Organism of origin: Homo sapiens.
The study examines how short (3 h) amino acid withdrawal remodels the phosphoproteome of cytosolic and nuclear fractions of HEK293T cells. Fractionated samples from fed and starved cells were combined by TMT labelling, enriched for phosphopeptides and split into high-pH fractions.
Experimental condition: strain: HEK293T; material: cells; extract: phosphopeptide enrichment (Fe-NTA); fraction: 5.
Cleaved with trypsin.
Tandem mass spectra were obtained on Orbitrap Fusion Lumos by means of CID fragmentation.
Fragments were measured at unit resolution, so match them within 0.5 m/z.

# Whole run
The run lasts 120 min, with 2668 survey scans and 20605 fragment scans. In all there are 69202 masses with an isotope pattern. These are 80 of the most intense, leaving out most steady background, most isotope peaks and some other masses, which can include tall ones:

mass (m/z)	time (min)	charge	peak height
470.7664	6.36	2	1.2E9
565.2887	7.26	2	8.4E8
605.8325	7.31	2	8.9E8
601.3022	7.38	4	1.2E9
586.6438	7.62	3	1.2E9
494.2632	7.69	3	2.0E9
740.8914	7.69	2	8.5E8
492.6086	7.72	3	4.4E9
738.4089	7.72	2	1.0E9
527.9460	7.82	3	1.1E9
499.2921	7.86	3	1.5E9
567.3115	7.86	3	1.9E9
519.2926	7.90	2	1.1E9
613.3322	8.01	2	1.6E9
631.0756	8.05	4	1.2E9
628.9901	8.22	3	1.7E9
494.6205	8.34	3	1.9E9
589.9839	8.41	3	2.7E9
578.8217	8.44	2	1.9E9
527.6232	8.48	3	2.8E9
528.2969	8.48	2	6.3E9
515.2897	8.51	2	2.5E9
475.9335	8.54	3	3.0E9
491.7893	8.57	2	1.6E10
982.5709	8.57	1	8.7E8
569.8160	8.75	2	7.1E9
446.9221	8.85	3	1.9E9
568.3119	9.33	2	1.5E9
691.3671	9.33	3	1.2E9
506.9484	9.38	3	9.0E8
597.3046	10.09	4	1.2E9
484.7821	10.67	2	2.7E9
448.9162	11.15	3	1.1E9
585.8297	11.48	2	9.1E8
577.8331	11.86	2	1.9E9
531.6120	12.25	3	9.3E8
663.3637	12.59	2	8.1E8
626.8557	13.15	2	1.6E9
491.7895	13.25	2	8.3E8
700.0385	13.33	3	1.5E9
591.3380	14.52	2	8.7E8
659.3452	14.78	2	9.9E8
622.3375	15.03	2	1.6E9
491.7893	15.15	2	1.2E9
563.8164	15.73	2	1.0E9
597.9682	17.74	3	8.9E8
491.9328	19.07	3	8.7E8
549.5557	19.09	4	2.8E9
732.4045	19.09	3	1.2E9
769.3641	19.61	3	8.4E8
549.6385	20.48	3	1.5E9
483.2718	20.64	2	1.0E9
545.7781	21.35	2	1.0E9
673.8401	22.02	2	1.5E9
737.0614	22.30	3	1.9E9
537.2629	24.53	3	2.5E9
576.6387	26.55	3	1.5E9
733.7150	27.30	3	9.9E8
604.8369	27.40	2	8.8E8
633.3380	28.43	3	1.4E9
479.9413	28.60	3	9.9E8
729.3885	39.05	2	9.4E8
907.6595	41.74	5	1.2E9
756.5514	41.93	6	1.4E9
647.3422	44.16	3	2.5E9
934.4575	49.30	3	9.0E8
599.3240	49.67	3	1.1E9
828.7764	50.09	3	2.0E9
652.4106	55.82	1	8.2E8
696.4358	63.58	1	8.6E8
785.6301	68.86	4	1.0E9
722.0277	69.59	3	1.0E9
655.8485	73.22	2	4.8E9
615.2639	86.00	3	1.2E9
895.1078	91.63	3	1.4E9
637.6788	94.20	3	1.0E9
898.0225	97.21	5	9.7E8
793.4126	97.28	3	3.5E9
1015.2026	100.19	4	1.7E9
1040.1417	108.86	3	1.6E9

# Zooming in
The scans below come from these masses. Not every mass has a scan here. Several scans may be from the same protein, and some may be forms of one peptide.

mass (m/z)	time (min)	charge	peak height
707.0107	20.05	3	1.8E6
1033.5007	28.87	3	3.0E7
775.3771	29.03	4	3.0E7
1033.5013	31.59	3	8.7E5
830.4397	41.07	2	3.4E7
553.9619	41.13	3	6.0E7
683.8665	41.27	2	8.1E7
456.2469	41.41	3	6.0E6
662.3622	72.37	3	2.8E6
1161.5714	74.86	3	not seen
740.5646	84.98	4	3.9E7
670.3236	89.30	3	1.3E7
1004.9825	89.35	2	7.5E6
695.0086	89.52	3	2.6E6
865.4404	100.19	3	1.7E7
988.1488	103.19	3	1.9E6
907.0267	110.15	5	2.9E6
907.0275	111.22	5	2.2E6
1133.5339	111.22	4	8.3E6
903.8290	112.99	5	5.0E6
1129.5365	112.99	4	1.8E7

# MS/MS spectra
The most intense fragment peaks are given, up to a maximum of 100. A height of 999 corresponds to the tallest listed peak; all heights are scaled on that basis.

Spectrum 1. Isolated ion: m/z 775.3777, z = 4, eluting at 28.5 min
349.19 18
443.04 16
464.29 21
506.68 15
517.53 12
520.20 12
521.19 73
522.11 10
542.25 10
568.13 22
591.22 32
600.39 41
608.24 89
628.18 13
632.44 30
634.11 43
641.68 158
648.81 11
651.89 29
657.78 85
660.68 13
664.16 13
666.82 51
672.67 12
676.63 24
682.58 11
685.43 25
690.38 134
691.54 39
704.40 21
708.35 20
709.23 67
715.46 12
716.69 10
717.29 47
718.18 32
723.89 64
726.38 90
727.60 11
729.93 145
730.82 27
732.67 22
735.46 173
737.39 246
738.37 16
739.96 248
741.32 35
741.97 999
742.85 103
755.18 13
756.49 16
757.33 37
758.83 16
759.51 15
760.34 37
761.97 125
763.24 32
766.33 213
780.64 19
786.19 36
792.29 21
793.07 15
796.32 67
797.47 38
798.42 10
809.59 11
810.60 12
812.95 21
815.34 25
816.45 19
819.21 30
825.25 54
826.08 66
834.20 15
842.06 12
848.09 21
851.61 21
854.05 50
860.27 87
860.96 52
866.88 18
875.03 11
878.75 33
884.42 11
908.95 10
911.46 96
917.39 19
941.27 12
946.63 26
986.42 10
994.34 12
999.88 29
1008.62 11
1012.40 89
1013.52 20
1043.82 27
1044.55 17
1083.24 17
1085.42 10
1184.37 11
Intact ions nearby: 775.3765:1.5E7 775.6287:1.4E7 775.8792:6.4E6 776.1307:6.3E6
Matches:
* [TMT6plex]-PAEK[TMT6plex]PAETPVATS[Phospho]PTATDSTSGDSSR, probability 0.85
* [TMT6plex]-PAEK[TMT6plex]PAETPVATSPT[Phospho]ATDSTSGDSSR, probability 0.05
Positional isomers that this scan does not fully resolve.
Protein: UV excision repair protein RAD23 homolog B (RAD23B, P54727)
Labelled peaks (best match): y4 464.29 | y5 521.19 | y5 M+1 522.11 | y6 608.24 | y13²⁺ or b8²⁺ 641.68 | b9²⁺ 690.38 | y7 709.23 | y15-H3PO4²⁺ 726.38 | b10²⁺ 739.96 | y16-H3PO4²⁺ 761.97 | y15-H2O²⁺ 766.33 | y8 796.32 | y8 M+1 797.47 | y9 911.46 | y10 1012.40 | y10 M+1 1013.52

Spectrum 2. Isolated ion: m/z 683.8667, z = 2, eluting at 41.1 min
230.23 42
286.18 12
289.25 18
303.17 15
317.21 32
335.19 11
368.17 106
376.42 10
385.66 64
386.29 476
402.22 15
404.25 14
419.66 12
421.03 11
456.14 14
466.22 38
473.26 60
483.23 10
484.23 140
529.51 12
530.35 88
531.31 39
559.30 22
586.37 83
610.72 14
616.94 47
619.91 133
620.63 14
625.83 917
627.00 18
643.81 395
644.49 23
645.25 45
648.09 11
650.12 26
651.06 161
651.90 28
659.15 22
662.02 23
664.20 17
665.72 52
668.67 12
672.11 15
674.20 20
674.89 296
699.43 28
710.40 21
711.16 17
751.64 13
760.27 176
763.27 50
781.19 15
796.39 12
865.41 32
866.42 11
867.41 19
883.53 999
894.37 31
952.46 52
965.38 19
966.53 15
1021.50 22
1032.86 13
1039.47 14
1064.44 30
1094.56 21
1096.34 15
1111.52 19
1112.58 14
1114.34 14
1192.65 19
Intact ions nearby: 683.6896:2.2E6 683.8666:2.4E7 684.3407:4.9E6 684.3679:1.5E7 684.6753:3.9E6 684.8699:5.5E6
Matches:
* [TMT6plex]-SS[Phospho]PSILAVQR, probability 0.98
Protein: Chromodomain-helicase-DNA-binding protein 1 (CHD1, O14646)
Labelled peaks: b1 317.21 | b2-H3PO4 386.29 | b2-H2O 466.22 | y4 473.26 | b3-H3PO4 483.23 | b2 484.23 | y5 586.37 | precursor-H2O²⁺ 674.89 | y6 699.43 | b5-H2O 763.27 | y8 883.53 | b6 894.37 | y9-H3PO4 952.46 | b8-H3PO4 966.53 | b8 1064.44 | b9-H3PO4 1094.56

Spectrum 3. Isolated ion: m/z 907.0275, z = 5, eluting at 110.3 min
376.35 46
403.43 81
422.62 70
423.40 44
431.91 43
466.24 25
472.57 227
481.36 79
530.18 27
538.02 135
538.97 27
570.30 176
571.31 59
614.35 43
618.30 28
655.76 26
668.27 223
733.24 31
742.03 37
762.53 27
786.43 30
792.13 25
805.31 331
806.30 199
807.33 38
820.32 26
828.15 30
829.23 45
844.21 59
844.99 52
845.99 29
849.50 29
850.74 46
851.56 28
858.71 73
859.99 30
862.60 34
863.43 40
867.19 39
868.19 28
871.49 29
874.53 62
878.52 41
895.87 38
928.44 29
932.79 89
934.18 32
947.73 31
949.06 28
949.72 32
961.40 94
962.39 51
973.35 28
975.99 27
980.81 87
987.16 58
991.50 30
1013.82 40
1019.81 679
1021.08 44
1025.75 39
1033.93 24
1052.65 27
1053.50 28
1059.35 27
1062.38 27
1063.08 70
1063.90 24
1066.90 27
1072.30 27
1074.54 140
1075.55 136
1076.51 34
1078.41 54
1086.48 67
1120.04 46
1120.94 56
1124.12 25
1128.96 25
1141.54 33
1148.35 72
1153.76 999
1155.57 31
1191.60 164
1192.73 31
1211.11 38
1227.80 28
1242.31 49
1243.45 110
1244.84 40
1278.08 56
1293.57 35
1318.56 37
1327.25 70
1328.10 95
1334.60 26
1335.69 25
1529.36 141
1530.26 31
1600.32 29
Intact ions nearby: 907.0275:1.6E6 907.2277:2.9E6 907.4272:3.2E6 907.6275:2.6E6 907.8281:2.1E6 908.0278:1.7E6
Matches:
* [TMT6plex]-SVPTFTVIPEGPRS[Phospho]PS[Phospho]PLMVVDNEEEPM[Oxidation]EGVPLEQYR, probability 0.80
* [TMT6plex]-SVPTFTVIPEGPRS[Phospho]PS[Phospho]PLM[Oxidation]VVDNEEEPMEGVPLEQYR, probability 0.05
Positional isomers that this scan does not fully resolve.
Protein: INO80 complex subunit B (INO80B, Q9C086)
Labelled peaks (best match): y6²⁺ 403.43 | y3 466.24 | b8²⁺ 538.02 | b4 614.35 | y11²⁺ 668.27 | y6 805.31 | y6 M+1 806.30 | y8 or b7 961.40 | b8 1074.54 | b21-H3PO4²⁺ 1242.31 | y11 1334.60 | y11 M+1 1335.69

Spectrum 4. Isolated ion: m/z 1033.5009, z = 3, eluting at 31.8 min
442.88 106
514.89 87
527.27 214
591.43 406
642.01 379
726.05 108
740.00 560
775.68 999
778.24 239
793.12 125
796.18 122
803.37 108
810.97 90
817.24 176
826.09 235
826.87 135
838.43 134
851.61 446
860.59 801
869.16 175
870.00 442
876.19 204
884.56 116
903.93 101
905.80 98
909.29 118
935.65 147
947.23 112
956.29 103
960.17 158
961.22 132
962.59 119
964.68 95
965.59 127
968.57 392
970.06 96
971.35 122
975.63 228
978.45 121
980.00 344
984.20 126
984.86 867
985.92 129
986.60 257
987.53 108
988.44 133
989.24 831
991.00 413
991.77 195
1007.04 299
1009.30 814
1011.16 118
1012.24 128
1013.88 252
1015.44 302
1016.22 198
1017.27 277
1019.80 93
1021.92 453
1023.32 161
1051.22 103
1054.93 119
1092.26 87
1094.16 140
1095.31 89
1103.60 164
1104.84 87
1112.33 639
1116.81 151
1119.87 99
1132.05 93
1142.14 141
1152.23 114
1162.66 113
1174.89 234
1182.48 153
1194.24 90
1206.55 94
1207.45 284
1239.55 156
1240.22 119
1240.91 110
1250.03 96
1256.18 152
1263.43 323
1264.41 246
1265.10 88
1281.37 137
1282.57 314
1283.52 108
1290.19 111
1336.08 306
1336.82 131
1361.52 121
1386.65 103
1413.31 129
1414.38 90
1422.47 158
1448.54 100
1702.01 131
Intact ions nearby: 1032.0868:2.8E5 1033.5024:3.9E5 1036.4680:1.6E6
Matches:
* [TMT6plex]-PAEK[TMT6plex]PAETPVATSPTATDSTSGDS[Phospho]SR, probability 0.30
* [TMT6plex]-PAEK[TMT6plex]PAETPVATSPTATDSTSGDSS[Phospho]R, probability 0.30
* [TMT6plex]-PAEK[TMT6plex]PAETPVATSPTATDSTS[Phospho]GDSSR, probability 0.20
* [TMT6plex]-PAEK[TMT6plex]PAETPVATSPTATDS[Phospho]TSGDSSR, probability 0.10
Positional isomers that this scan does not fully resolve.
Protein: UV excision repair protein RAD23 homolog B (RAD23B, P54727)
Labelled peaks (best match): b4²⁺ 442.88 | b3 527.27 | b7²⁺ 591.43 | b8²⁺ 642.01 | b10²⁺ 740.00 | y15²⁺ or b11²⁺ 775.68 | y8-H3PO4 778.24 | y16²⁺ 810.97 | b12²⁺ 826.09 | y17²⁺ or b13-H2O²⁺ 860.59 | y8 876.19 | b4 884.56 | b15²⁺ 968.57 | y9 991.00 | y10 1092.26 | b18²⁺ 1112.33 | b8 1282.57 | b8 M+1 1283.52 | b23²⁺ 1336.08 | y13 or b9-H2O 1361.52 | y25²⁺ 1386.65 | y14 1448.54

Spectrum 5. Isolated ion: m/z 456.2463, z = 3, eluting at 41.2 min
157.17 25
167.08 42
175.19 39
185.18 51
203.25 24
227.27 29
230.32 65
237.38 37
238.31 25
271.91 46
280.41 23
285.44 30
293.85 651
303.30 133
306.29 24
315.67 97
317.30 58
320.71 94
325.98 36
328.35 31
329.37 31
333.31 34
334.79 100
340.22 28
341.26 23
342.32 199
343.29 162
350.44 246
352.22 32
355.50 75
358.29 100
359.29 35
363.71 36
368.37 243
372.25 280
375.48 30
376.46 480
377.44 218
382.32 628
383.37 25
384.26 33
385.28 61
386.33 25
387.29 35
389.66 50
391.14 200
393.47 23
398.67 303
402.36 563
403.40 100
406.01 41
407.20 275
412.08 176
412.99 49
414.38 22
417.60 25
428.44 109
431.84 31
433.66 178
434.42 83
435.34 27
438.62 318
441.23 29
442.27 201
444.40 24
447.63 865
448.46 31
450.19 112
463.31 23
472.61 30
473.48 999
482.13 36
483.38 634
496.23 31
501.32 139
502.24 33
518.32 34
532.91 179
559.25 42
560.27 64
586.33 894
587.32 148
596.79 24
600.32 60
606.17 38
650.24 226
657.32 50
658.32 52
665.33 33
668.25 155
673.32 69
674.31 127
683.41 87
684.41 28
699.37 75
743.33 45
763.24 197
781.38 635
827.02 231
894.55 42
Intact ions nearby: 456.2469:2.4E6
The same neutral mass as scan 2, at another charge and at about the same time. Shared peaks include scan 2's b1, b6, y4 and y5.
Matches:
* [TMT6plex]-SS[Phospho]PSILAVQR, probability 0.98
Protein: Chromodomain-helicase-DNA-binding protein 1 (CHD1, O14646)
Labelled peaks: y1 175.19 | y5²⁺ 293.85 | y2 303.30 | b1 317.30 | b5-H3PO4²⁺ 342.32 | y6²⁺ 350.44 | b5-H2O²⁺ 382.32 | b5²⁺ 391.14 | b6-H3PO4²⁺ 398.67 | y3 402.36 | y3 M+1 403.40 | y8²⁺ 442.27 | b6²⁺ 447.63 | y4 473.48 | b7²⁺ or b3-H3PO4 483.38 | b8²⁺ 532.91 | y5 586.33 | y5 M+1 587.32 | b4-H2O 650.24 | b4 668.25 | b5-H3PO4 683.41 | b5-H3PO4 M+1 684.41 | b5 781.38 | b6 894.55

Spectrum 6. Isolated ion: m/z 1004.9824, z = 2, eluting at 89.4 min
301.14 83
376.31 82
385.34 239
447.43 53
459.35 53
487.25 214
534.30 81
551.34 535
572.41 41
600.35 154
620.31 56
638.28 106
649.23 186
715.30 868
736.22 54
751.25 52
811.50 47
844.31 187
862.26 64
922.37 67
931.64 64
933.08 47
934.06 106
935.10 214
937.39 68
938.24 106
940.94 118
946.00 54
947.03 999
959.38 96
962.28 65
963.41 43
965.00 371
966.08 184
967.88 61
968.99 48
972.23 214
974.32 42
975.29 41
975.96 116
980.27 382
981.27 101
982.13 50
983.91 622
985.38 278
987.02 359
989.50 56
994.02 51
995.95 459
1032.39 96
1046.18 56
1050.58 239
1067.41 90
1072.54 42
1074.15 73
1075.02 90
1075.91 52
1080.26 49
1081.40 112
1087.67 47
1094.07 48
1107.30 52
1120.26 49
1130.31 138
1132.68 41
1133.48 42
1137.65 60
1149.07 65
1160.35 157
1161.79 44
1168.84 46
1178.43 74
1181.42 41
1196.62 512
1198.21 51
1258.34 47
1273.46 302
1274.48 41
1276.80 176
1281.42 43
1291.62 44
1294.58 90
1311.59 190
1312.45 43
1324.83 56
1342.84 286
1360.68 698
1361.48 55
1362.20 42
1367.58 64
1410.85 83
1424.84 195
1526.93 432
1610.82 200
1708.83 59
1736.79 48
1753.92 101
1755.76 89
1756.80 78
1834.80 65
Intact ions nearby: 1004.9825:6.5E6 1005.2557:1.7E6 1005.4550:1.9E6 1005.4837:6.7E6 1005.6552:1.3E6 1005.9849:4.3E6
Matches:
* [TMT6plex]-AWLDEDSNLSPS[Phospho]PLR, probability 0.99
Protein: INO80 complex subunit B (INO80B, Q9C086)
Labelled peaks: b1 301.14 | y7-H3PO4²⁺ 376.31 | y3 385.34 | a2 459.35 | b2 487.25 | y10-H3PO4²⁺ or y4-H2O 534.30 | y5-H3PO4 551.34 | a3 572.41 | b3 600.35 | y6-H3PO4 638.28 | y5 649.23 | b4 715.30 | y6 736.22 | y7-H3PO4 751.25 | b5 844.31 | b6 959.38 | precursor-H2O²⁺ 995.95 | y9-H2O 1032.39 | y9 1050.58 | y10-H3PO4 1067.41 | b8 1160.35 | y11-H3PO4 1196.62 | b9 1273.46 | b9 M+1 1274.48 | y11 1294.58 | y12-H3PO4 1311.59 | y12-H3PO4 M+1 1312.45 | b10 1360.68 | y13-H3PO4 1424.84 | b12-H3PO4 1526.93 | y14-H3PO4 1610.82 | y14 1708.83 | b14-H3PO4 1736.79 | b14 1834.80

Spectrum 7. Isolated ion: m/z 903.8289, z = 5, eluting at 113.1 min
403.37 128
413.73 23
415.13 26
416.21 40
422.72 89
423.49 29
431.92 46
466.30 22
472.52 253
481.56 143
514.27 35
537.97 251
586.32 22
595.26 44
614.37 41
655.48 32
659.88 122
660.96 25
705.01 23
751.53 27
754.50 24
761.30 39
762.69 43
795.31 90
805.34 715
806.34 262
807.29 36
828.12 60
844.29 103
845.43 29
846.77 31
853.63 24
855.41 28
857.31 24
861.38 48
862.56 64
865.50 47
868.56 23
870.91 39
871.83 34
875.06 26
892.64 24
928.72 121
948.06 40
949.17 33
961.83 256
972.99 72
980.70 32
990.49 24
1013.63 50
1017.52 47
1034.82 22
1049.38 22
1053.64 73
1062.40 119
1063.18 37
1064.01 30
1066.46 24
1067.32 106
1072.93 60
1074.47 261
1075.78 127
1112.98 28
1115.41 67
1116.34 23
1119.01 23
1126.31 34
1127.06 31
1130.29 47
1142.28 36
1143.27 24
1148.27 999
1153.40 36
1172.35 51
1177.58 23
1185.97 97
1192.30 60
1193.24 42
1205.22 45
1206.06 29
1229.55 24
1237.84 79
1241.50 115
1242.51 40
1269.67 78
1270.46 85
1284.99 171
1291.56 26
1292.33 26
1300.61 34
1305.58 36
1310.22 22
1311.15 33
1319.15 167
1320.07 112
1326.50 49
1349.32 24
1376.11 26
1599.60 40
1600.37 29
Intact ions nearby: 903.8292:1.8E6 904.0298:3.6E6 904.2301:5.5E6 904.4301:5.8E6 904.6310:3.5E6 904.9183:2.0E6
Matches:
* [TMT6plex]-SVPTFTVIPEGPRS[Phospho]PS[Phospho]PLMVVDNEEEPMEGVPLEQYR, probability 0.98
Protein: INO80 complex subunit B (INO80B, Q9C086)
Labelled peaks: y6²⁺ 403.37 | y8²⁺ or b7²⁺ 481.56 | y6 805.34 | y8 or b7 961.83 | y18²⁺ 1067.32 | y29³⁺ 1148.27 | y30³⁺ 1185.97 | y21²⁺ 1237.84 | b21²⁺ 1291.56 | y11 1319.15 | y11 M+1 1320.07

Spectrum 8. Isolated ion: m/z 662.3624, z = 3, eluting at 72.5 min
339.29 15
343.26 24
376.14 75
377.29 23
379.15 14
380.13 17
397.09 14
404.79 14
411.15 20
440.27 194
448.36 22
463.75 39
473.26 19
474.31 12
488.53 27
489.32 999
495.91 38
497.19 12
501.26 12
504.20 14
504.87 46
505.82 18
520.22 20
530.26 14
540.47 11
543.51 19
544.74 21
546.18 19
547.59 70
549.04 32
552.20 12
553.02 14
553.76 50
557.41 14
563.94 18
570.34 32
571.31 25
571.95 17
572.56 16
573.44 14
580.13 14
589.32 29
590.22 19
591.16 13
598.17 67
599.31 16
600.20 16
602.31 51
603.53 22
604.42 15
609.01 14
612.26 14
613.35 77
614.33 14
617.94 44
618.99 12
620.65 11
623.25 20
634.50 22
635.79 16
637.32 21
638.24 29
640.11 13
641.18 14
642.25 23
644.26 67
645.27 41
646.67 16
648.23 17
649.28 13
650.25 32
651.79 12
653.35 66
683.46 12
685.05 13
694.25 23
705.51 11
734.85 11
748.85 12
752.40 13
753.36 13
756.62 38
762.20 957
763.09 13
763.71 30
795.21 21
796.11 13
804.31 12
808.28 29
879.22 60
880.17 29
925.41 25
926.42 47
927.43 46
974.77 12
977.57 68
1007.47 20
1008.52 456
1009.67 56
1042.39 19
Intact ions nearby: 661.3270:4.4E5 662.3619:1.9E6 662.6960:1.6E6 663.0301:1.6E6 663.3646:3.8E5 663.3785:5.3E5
Matches:
* [TMT6plex]-APVTPLAEPPT[Phospho]PEK[TMT6plex], probability 0.99
Protein: Zinc finger homeobox protein 2 (ZFHX2, Q9C0A1)
Labelled peaks: y1 376.14 | y1 M+1 377.29 | b7²⁺ or y6-H3PO4²⁺ 440.27 | y6²⁺ 489.32 | y8²⁺ 589.32 | b4 598.17 | b4 M+1 599.31 | y3 602.31 | y10²⁺ 694.25 | b6 808.28 | b8 1008.52 | b8 M+1 1009.67

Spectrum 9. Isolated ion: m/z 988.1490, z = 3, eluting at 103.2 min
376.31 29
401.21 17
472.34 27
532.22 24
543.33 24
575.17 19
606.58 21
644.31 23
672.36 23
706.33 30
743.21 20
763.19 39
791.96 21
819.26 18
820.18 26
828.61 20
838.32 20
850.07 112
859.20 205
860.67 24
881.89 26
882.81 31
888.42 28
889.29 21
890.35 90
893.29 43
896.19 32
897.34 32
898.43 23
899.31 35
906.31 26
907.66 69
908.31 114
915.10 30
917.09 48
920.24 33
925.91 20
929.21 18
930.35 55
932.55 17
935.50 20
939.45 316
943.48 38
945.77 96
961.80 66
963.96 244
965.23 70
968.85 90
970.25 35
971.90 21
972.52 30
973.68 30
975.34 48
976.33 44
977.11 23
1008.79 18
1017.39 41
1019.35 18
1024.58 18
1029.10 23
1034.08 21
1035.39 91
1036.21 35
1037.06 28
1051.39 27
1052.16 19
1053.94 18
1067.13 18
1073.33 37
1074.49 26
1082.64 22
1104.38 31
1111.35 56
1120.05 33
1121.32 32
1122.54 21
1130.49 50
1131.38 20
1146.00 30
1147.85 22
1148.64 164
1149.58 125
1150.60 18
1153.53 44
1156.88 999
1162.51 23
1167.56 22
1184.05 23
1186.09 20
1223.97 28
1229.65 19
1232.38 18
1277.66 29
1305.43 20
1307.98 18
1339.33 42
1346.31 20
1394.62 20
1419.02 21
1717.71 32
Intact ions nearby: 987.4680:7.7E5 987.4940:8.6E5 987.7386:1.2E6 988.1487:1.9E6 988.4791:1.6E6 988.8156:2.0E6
Matches:
* [TMT6plex]-ELAYLSELPPTPLHVSEDSSS[Phospho]PER, probability 0.45
* [TMT6plex]-ELAYLSELPPTPLHVSEDS[Phospho]SSPER, probability 0.40
* [TMT6plex]-ELAYLSELPPTPLHVSEDSS[Phospho]SPER, probability 0.10
Positional isomers that this scan does not fully resolve.
Protein: NAD-dependent protein deacetylase sirtuin-1 (SIRT1, Q96EB6)
Labelled peaks (best match): b2 472.34 | b3 543.33 | y6-H3PO4 644.31 | b4 706.33 | y16-H3PO4²⁺ or y15²⁺ 859.20 | b14²⁺ 896.19 | y16²⁺ 908.31 | b15²⁺ 945.77 | y9-H3PO4 975.34 | y18²⁺ 1029.10 | b7 1035.39 | b7 M+1 1036.21 | y9 1073.33 | b8 1148.64 | b8 M+1 1149.58 | b23²⁺ 1394.62 | y15 1717.71

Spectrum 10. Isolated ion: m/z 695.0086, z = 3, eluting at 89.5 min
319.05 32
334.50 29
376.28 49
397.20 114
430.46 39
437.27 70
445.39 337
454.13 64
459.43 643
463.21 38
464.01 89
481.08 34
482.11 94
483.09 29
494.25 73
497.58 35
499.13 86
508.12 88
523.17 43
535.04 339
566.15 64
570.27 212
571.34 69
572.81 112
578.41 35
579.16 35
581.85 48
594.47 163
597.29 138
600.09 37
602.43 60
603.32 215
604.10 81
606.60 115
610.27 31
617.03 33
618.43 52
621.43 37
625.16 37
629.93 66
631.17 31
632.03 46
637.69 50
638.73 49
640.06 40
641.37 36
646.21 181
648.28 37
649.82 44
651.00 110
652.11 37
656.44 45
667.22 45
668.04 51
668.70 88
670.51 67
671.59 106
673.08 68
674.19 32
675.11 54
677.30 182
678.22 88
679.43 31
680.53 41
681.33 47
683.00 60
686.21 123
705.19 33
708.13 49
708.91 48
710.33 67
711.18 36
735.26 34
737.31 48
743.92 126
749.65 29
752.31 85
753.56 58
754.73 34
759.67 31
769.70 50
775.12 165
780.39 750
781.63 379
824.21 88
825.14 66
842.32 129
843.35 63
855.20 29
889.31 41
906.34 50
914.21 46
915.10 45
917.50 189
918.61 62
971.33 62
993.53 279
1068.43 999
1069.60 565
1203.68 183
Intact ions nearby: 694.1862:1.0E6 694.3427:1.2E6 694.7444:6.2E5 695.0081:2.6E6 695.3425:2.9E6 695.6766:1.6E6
Matches:
* [TMT6plex]-S[Phospho]LSAPLHPEFEEVYR, probability 0.65
* [TMT6plex]-SLS[Phospho]APLHPEFEEVYR, probability 0.30
Positional isomers that this scan does not fully resolve.
Protein: Coiled-coil domain-containing protein 92 (CCDC92, Q53HC0)
Labelled peaks (best match): b1 397.20 | y3 437.27 | b7-H3PO4²⁺ 459.43 | a2 482.11 | b3-H3PO4 or b7-H2O²⁺ 499.13 | b8-H3PO4²⁺ or b7²⁺ 508.12 | y8²⁺ 535.04 | y4 566.15 | b4-H3PO4 570.27 | b4-H3PO4 M+1 571.34 | b9-H3PO4²⁺ 572.81 | y9-H2O²⁺ 594.47 | b3 597.29 | y9²⁺ 603.32 | b10-H3PO4²⁺ 646.21 | y10-H2O²⁺ 651.00 | y5-H2O 677.30 | y5-H2O M+1 678.22 | b11-H3PO4²⁺ 710.33 | y12²⁺ 743.92 | b12-H3PO4²⁺ 775.12 | b6-H3PO4 780.39 | y6 842.32 | y6 M+1 843.35 | b7-H3PO4 917.50 | b7-H3PO4 M+1 918.61 | y7 971.33 | y8 1068.43 | y8 M+1 1069.60

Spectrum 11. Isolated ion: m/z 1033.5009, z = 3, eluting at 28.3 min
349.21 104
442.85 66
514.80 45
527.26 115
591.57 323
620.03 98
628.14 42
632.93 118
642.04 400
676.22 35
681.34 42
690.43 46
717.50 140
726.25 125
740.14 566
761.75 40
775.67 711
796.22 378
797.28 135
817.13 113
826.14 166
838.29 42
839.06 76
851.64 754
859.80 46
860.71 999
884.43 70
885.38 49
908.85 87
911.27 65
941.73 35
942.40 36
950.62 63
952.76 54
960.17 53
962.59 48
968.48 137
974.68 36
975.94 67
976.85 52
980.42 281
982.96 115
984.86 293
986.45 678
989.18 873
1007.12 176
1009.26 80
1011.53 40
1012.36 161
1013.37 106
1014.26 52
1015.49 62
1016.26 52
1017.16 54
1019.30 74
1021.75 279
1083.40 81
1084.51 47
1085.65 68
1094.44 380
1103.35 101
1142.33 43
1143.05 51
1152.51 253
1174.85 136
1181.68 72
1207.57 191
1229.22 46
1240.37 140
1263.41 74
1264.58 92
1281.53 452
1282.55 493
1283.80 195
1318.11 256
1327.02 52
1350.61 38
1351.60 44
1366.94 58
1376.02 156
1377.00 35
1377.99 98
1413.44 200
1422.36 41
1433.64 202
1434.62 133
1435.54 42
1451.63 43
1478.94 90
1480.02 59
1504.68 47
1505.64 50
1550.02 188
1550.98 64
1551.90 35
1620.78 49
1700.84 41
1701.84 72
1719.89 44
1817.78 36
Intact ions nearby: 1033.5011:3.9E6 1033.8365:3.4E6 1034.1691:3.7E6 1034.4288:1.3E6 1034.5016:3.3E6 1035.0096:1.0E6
Same neutral mass as scan 1, at another charge and at about the same time. Recurring here: scan 1's b9²⁺, b10²⁺, y8, y9 and y10.
Matches:
* [TMT6plex]-PAEK[TMT6plex]PAETPVATS[Phospho]PTATDSTSGDSSR, probability 0.90
* [TMT6plex]-PAEK[TMT6plex]PAETPVATSPT[Phospho]ATDSTSGDSSR, probability 0.05
Positional isomers that this scan does not fully resolve.
Protein: UV excision repair protein RAD23 homolog B (RAD23B, P54727)
Labelled peaks (best match): y3 349.21 | b4²⁺ 442.85 | b3 527.26 | b7²⁺ 591.57 | b9²⁺ 690.43 | y15-H3PO4²⁺ 726.25 | b10²⁺ 740.14 | y16-H3PO4²⁺ 761.75 | y15²⁺ or b11²⁺ 775.67 | y8 796.22 | y8 M+1 797.28 | b12²⁺ 826.14 | y17²⁺ or b13-H3PO4²⁺ 860.71 | b4 884.43 | b4 M+1 885.38 | y18²⁺ or b14-H3PO4²⁺ 908.85 | y9 911.27 | y10 1012.36 | y10 M+1 1013.37 | y11 1083.40 | y11 M+1 1084.51 | b17²⁺ 1094.44 | b18-H3PO4²⁺ 1103.35 | b18²⁺ 1152.51 | b7 1181.68 | b8-H2O or y13-NH3 1264.58 | y13 1281.53 | b8 1282.55 | b22²⁺ 1318.11 | b23-H3PO4²⁺ 1327.02 | y14-H3PO4 1350.61 | b23²⁺ 1376.02 | y15-H3PO4 1451.63 | b10 1478.94 | b10 M+1 1480.02 | b11 1550.02 | b11 M+1 1550.98 | y16 1620.78 | b13 1817.78

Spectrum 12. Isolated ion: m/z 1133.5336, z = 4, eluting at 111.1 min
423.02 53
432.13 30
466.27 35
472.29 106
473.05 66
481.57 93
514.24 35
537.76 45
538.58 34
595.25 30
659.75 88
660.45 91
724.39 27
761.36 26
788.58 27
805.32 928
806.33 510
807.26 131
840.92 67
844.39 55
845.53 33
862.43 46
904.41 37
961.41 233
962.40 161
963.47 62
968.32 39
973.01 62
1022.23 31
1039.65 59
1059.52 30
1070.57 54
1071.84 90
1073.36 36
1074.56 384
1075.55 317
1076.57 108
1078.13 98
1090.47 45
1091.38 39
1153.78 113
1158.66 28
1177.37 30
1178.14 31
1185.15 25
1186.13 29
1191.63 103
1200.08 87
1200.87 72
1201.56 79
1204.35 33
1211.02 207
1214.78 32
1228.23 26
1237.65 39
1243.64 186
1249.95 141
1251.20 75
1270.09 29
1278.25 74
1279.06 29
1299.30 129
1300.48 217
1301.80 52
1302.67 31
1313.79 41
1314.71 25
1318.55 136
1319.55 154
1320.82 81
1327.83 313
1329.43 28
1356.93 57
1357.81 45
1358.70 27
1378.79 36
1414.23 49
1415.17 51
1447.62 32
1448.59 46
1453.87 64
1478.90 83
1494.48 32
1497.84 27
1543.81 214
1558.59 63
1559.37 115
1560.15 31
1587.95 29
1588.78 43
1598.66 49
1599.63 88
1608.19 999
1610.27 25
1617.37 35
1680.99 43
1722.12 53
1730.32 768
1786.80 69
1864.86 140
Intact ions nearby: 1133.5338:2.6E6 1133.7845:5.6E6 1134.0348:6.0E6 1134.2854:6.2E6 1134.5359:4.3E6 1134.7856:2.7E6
Matches:
* [TMT6plex]-SVPTFTVIPEGPRS[Phospho]PS[Phospho]PLM[Oxidation]VVDNEEEPMEGVPLEQYR, probability 0.98
Protein: INO80 complex subunit B (INO80B, Q9C086)
Labelled peaks: y3 466.27 | y4 595.25 | y11²⁺ 659.75 | b5 761.36 | y6 805.32 | y6 M+1 806.33 | b6-H2O 844.39 | b6-H2O M+1 845.53 | b6 862.43 | y7 904.41 | y8 961.41 | y8 M+1 962.40 | b8 1074.56 | b8 M+1 1075.55 | y9 1090.47 | y9 M+1 1091.38 | b19²⁺ 1200.08 | b20²⁺ or b21-H3PO4²⁺ 1249.95 | b21²⁺ 1299.30 | y11 1318.55 | y12 1447.62

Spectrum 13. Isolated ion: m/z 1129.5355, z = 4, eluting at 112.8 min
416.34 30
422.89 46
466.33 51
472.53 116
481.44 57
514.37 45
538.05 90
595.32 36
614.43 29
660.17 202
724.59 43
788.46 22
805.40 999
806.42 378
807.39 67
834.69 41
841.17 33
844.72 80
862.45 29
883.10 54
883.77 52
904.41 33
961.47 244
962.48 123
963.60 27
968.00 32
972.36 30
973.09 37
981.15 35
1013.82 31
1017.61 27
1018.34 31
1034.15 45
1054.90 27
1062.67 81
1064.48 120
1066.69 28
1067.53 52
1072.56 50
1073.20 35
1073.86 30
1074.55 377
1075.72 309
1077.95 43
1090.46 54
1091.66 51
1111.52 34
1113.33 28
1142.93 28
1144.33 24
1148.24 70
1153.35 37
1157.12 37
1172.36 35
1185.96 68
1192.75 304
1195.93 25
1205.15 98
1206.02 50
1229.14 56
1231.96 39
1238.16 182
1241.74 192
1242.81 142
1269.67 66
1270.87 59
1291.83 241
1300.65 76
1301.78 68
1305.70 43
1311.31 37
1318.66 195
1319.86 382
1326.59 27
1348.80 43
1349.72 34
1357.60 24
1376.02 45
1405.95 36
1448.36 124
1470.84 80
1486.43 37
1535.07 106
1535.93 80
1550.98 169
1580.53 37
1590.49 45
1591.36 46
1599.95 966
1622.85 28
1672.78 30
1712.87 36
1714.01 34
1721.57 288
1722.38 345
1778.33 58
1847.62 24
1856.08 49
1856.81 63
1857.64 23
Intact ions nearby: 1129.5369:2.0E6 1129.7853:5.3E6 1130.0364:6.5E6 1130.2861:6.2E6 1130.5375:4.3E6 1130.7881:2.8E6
Compared with scan 12, the neutral mass is about 15.99 Da lighter. The peaks in common include scan 12's b8, y3, y4, y6, y7, y9, y11 and y11²⁺.
Matches:
* [TMT6plex]-SVPTFTVIPEGPRS[Phospho]PS[Phospho]PLMVVDNEEEPMEGVPLEQYR, probability 0.98
Protein: INO80 complex subunit B (INO80B, Q9C086)
Labelled peaks: b2 416.34 | y3 466.33 | b8²⁺ 538.05 | y4 595.32 | b4 614.43 | y11²⁺ 660.17 | y6 805.40 | y6 M+1 806.42 | b6 862.45 | y7 904.41 | y8 or b7 961.47 | b8 1074.55 | b8 M+1 1075.72 | y9 1090.46 | b20²⁺ 1241.74 | y11 1318.66 | b22²⁺ 1348.80 | b11 1357.60 | b25²⁺ 1535.07 | y29²⁺ 1721.57

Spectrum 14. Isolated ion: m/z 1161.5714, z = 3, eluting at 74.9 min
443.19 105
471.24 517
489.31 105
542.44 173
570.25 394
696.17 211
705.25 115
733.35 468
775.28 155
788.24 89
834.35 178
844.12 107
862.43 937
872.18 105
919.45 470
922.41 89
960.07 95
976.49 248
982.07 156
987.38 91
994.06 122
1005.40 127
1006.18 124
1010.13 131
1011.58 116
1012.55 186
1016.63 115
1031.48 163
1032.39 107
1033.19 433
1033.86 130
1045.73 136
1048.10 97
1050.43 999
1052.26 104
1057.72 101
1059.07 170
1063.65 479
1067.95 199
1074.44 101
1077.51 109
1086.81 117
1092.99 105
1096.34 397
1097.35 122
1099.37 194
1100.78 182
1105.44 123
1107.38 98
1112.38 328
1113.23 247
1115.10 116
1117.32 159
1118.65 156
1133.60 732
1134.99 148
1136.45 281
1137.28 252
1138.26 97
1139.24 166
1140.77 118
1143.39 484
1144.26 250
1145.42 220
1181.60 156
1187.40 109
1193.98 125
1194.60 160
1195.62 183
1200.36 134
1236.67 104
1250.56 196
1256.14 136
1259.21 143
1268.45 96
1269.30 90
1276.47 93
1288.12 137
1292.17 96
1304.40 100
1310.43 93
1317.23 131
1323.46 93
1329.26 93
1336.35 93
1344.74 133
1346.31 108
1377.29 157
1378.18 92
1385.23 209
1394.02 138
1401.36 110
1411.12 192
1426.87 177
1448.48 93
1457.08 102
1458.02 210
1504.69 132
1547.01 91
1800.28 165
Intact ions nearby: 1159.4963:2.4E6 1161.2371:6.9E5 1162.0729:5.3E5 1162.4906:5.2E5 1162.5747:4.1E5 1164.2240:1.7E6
Matches:
* [TMT6plex]-LM[Oxidation]SSSGTSDASPS[Phospho]GS[Phospho]PVLASYK[TMT6plex]PAPPK[TMT6plex], probability 0.25
* [TMT6plex]-LM[Oxidation]SSSGTSDASPSGS[Phospho]PVLAS[Phospho]YK[TMT6plex]PAPPK[TMT6plex], probability 0.20
* [TMT6plex]-LM[Oxidation]SSSGTSDAS[Phospho]PSGS[Phospho]PVLASYK[TMT6plex]PAPPK[TMT6plex], probability 0.10
Positional isomers that this scan does not fully resolve.
Protein: Coiled-coil domain-containing protein 92 (CCDC92, Q53HC0), if the peptide is right
Labelled peaks (best match): y3 570.25 | b5-H2O 733.35 | b18²⁺ 1033.86 | y15²⁺ 1059.07 | b21²⁺ 1194.60 | b24²⁺ or b25-H3PO4²⁺ 1457.08

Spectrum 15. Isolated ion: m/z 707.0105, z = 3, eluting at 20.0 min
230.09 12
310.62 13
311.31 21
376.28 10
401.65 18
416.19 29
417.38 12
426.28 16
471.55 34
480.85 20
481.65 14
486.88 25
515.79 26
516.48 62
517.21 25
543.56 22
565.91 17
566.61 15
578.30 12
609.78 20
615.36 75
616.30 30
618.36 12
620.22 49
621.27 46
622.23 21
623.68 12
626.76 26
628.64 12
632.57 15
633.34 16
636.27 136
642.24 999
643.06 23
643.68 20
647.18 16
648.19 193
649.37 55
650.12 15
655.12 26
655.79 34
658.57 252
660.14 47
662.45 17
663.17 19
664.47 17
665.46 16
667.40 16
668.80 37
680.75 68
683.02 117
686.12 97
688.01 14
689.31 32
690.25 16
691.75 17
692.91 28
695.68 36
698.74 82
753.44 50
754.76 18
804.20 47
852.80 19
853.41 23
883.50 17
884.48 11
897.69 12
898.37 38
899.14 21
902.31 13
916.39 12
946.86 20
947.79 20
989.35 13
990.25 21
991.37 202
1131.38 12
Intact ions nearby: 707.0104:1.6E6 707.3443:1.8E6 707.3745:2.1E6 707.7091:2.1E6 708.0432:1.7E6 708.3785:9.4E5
Matches:
* [TMT6plex]-LSM[Oxidation]PQSAAVSTT[Phospho]PPHNR, probability 0.70
* [TMT6plex]-LSM[Oxidation]PQSAAVST[Phospho]TPPHNR, probability 0.15
* [TMT6plex]-LSM[Oxidation]PQSAAVS[Phospho]TTPPHNR, probability 0.05
Positional isomers that this scan does not fully resolve.
Protein: Ral GTPase-activating protein subunit beta (RALGAPB, Q86X10)
Labelled peaks (best match): b8²⁺ 516.48 | y5 620.22 | b11²⁺ 660.14

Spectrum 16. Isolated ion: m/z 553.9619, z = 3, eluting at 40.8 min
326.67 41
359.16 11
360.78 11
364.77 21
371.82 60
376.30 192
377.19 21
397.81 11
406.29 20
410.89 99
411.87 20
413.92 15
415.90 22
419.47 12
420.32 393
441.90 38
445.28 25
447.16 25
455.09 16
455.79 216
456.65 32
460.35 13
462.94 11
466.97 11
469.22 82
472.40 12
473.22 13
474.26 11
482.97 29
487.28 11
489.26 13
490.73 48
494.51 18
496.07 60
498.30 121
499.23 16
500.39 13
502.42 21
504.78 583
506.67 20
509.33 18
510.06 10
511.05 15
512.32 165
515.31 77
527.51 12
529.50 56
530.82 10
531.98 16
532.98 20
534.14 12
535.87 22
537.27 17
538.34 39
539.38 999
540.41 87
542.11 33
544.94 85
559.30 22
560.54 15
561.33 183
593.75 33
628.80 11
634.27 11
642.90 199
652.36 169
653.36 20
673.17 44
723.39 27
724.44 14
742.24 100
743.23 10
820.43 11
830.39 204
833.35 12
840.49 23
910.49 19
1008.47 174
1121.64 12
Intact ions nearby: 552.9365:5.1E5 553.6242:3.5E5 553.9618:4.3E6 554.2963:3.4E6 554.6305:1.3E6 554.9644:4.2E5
Matches:
* [TMT6plex]-ETVNS[Phospho]PAIYK[TMT6plex], probability 0.99
Protein: Probable U3 small nucleolar RNA-associated protein 11 (UTP11, Q9Y3A2)
Labelled peaks: b5-H3PO4²⁺ 371.82 | y1 376.30 | y1 M+1 377.19 | y5²⁺ 410.89 | b6-H3PO4²⁺ 420.32 | y6-H3PO4²⁺ 445.28 | b7-H3PO4²⁺ 455.79 | b6²⁺ 469.22 | y7-H3PO4²⁺ 502.42 | b7²⁺ 504.78 | b8-H3PO4²⁺ 512.32 | y2 539.38 | y2 M+1 540.41 | b3 559.30 | b8²⁺ 561.33 | b9-H3PO4²⁺ 593.75 | y3 652.36 | y3 M+1 653.36 | y4 723.39 | y4 M+1 724.44 | b5 840.49 | b7-H3PO4 910.49 | b7 1008.47

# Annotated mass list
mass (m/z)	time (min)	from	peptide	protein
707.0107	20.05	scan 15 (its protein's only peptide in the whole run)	[TMT6plex]-LSM[Oxidation]PQSAAVSTT[Phospho]PPHNR (site uncertain)	RALGAPB (rests on one peptide)
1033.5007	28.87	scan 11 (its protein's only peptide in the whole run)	[TMT6plex]-PAEK[TMT6plex]PAETPVATS[Phospho]PTATDSTSGDSSR (site uncertain)	RAD23B (rests on one peptide)
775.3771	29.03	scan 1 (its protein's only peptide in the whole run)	[TMT6plex]-PAEK[TMT6plex]PAETPVATS[Phospho]PTATDSTSGDSSR (site uncertain)	RAD23B (rests on one peptide)
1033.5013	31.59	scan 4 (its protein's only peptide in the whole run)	[TMT6plex]-PAEK[TMT6plex]PAETPVATSPTATDSTSGDS[Phospho]SR (site uncertain)	RAD23B (rests on one peptide)
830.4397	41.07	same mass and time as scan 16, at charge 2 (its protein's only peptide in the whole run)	[TMT6plex]-ETVNS[Phospho]PAIYK[TMT6plex]	UTP11 (rests on one peptide)
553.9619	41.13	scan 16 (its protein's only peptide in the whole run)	[TMT6plex]-ETVNS[Phospho]PAIYK[TMT6plex]	UTP11 (rests on one peptide)
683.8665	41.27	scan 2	[TMT6plex]-SS[Phospho]PSILAVQR	CHD1
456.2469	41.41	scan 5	[TMT6plex]-SS[Phospho]PSILAVQR	CHD1
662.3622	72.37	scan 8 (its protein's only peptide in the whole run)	[TMT6plex]-APVTPLAEPPT[Phospho]PEK[TMT6plex]	ZFHX2 (rests on one peptide)
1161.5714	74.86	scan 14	[TMT6plex]-LM[Oxidation]SSSGTSDASPS[Phospho]GS[Phospho]PVLASYK[TMT6plex]PAPPK[TMT6plex] (only a guess)	CCDC92, if the peptide is right
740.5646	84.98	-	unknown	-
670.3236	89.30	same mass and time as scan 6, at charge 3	[TMT6plex]-AWLDEDSNLSPS[Phospho]PLR	INO80B
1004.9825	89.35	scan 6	[TMT6plex]-AWLDEDSNLSPS[Phospho]PLR	INO80B
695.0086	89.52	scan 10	[TMT6plex]-S[Phospho]LSAPLHPEFEEVYR (site uncertain)	CCDC92
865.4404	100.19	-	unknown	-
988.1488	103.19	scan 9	[TMT6plex]-ELAYLSELPPTPLHVSEDSSS[Phospho]PER (site uncertain)	SIRT1
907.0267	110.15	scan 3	[TMT6plex]-SVPTFTVIPEGPRS[Phospho]PS[Phospho]PLMVVDNEEEPM[Oxidation]EGVPLEQYR (site uncertain)	INO80B
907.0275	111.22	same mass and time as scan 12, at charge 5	[TMT6plex]-SVPTFTVIPEGPRS[Phospho]PS[Phospho]PLM[Oxidation]VVDNEEEPMEGVPLEQYR	INO80B
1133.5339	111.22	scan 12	[TMT6plex]-SVPTFTVIPEGPRS[Phospho]PS[Phospho]PLM[Oxidation]VVDNEEEPMEGVPLEQYR	INO80B
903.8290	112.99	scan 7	[TMT6plex]-SVPTFTVIPEGPRS[Phospho]PS[Phospho]PLMVVDNEEEPMEGVPLEQYR	INO80B
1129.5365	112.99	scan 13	[TMT6plex]-SVPTFTVIPEGPRS[Phospho]PS[Phospho]PLMVVDNEEEPMEGVPLEQYR	INO80B

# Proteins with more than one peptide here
- Scans 3, 6, 7, 12 and 13: 2 peptides of INO80 complex subunit B (INO80B, Q9C086). These scans cover residues 84-135 of its 356 residues.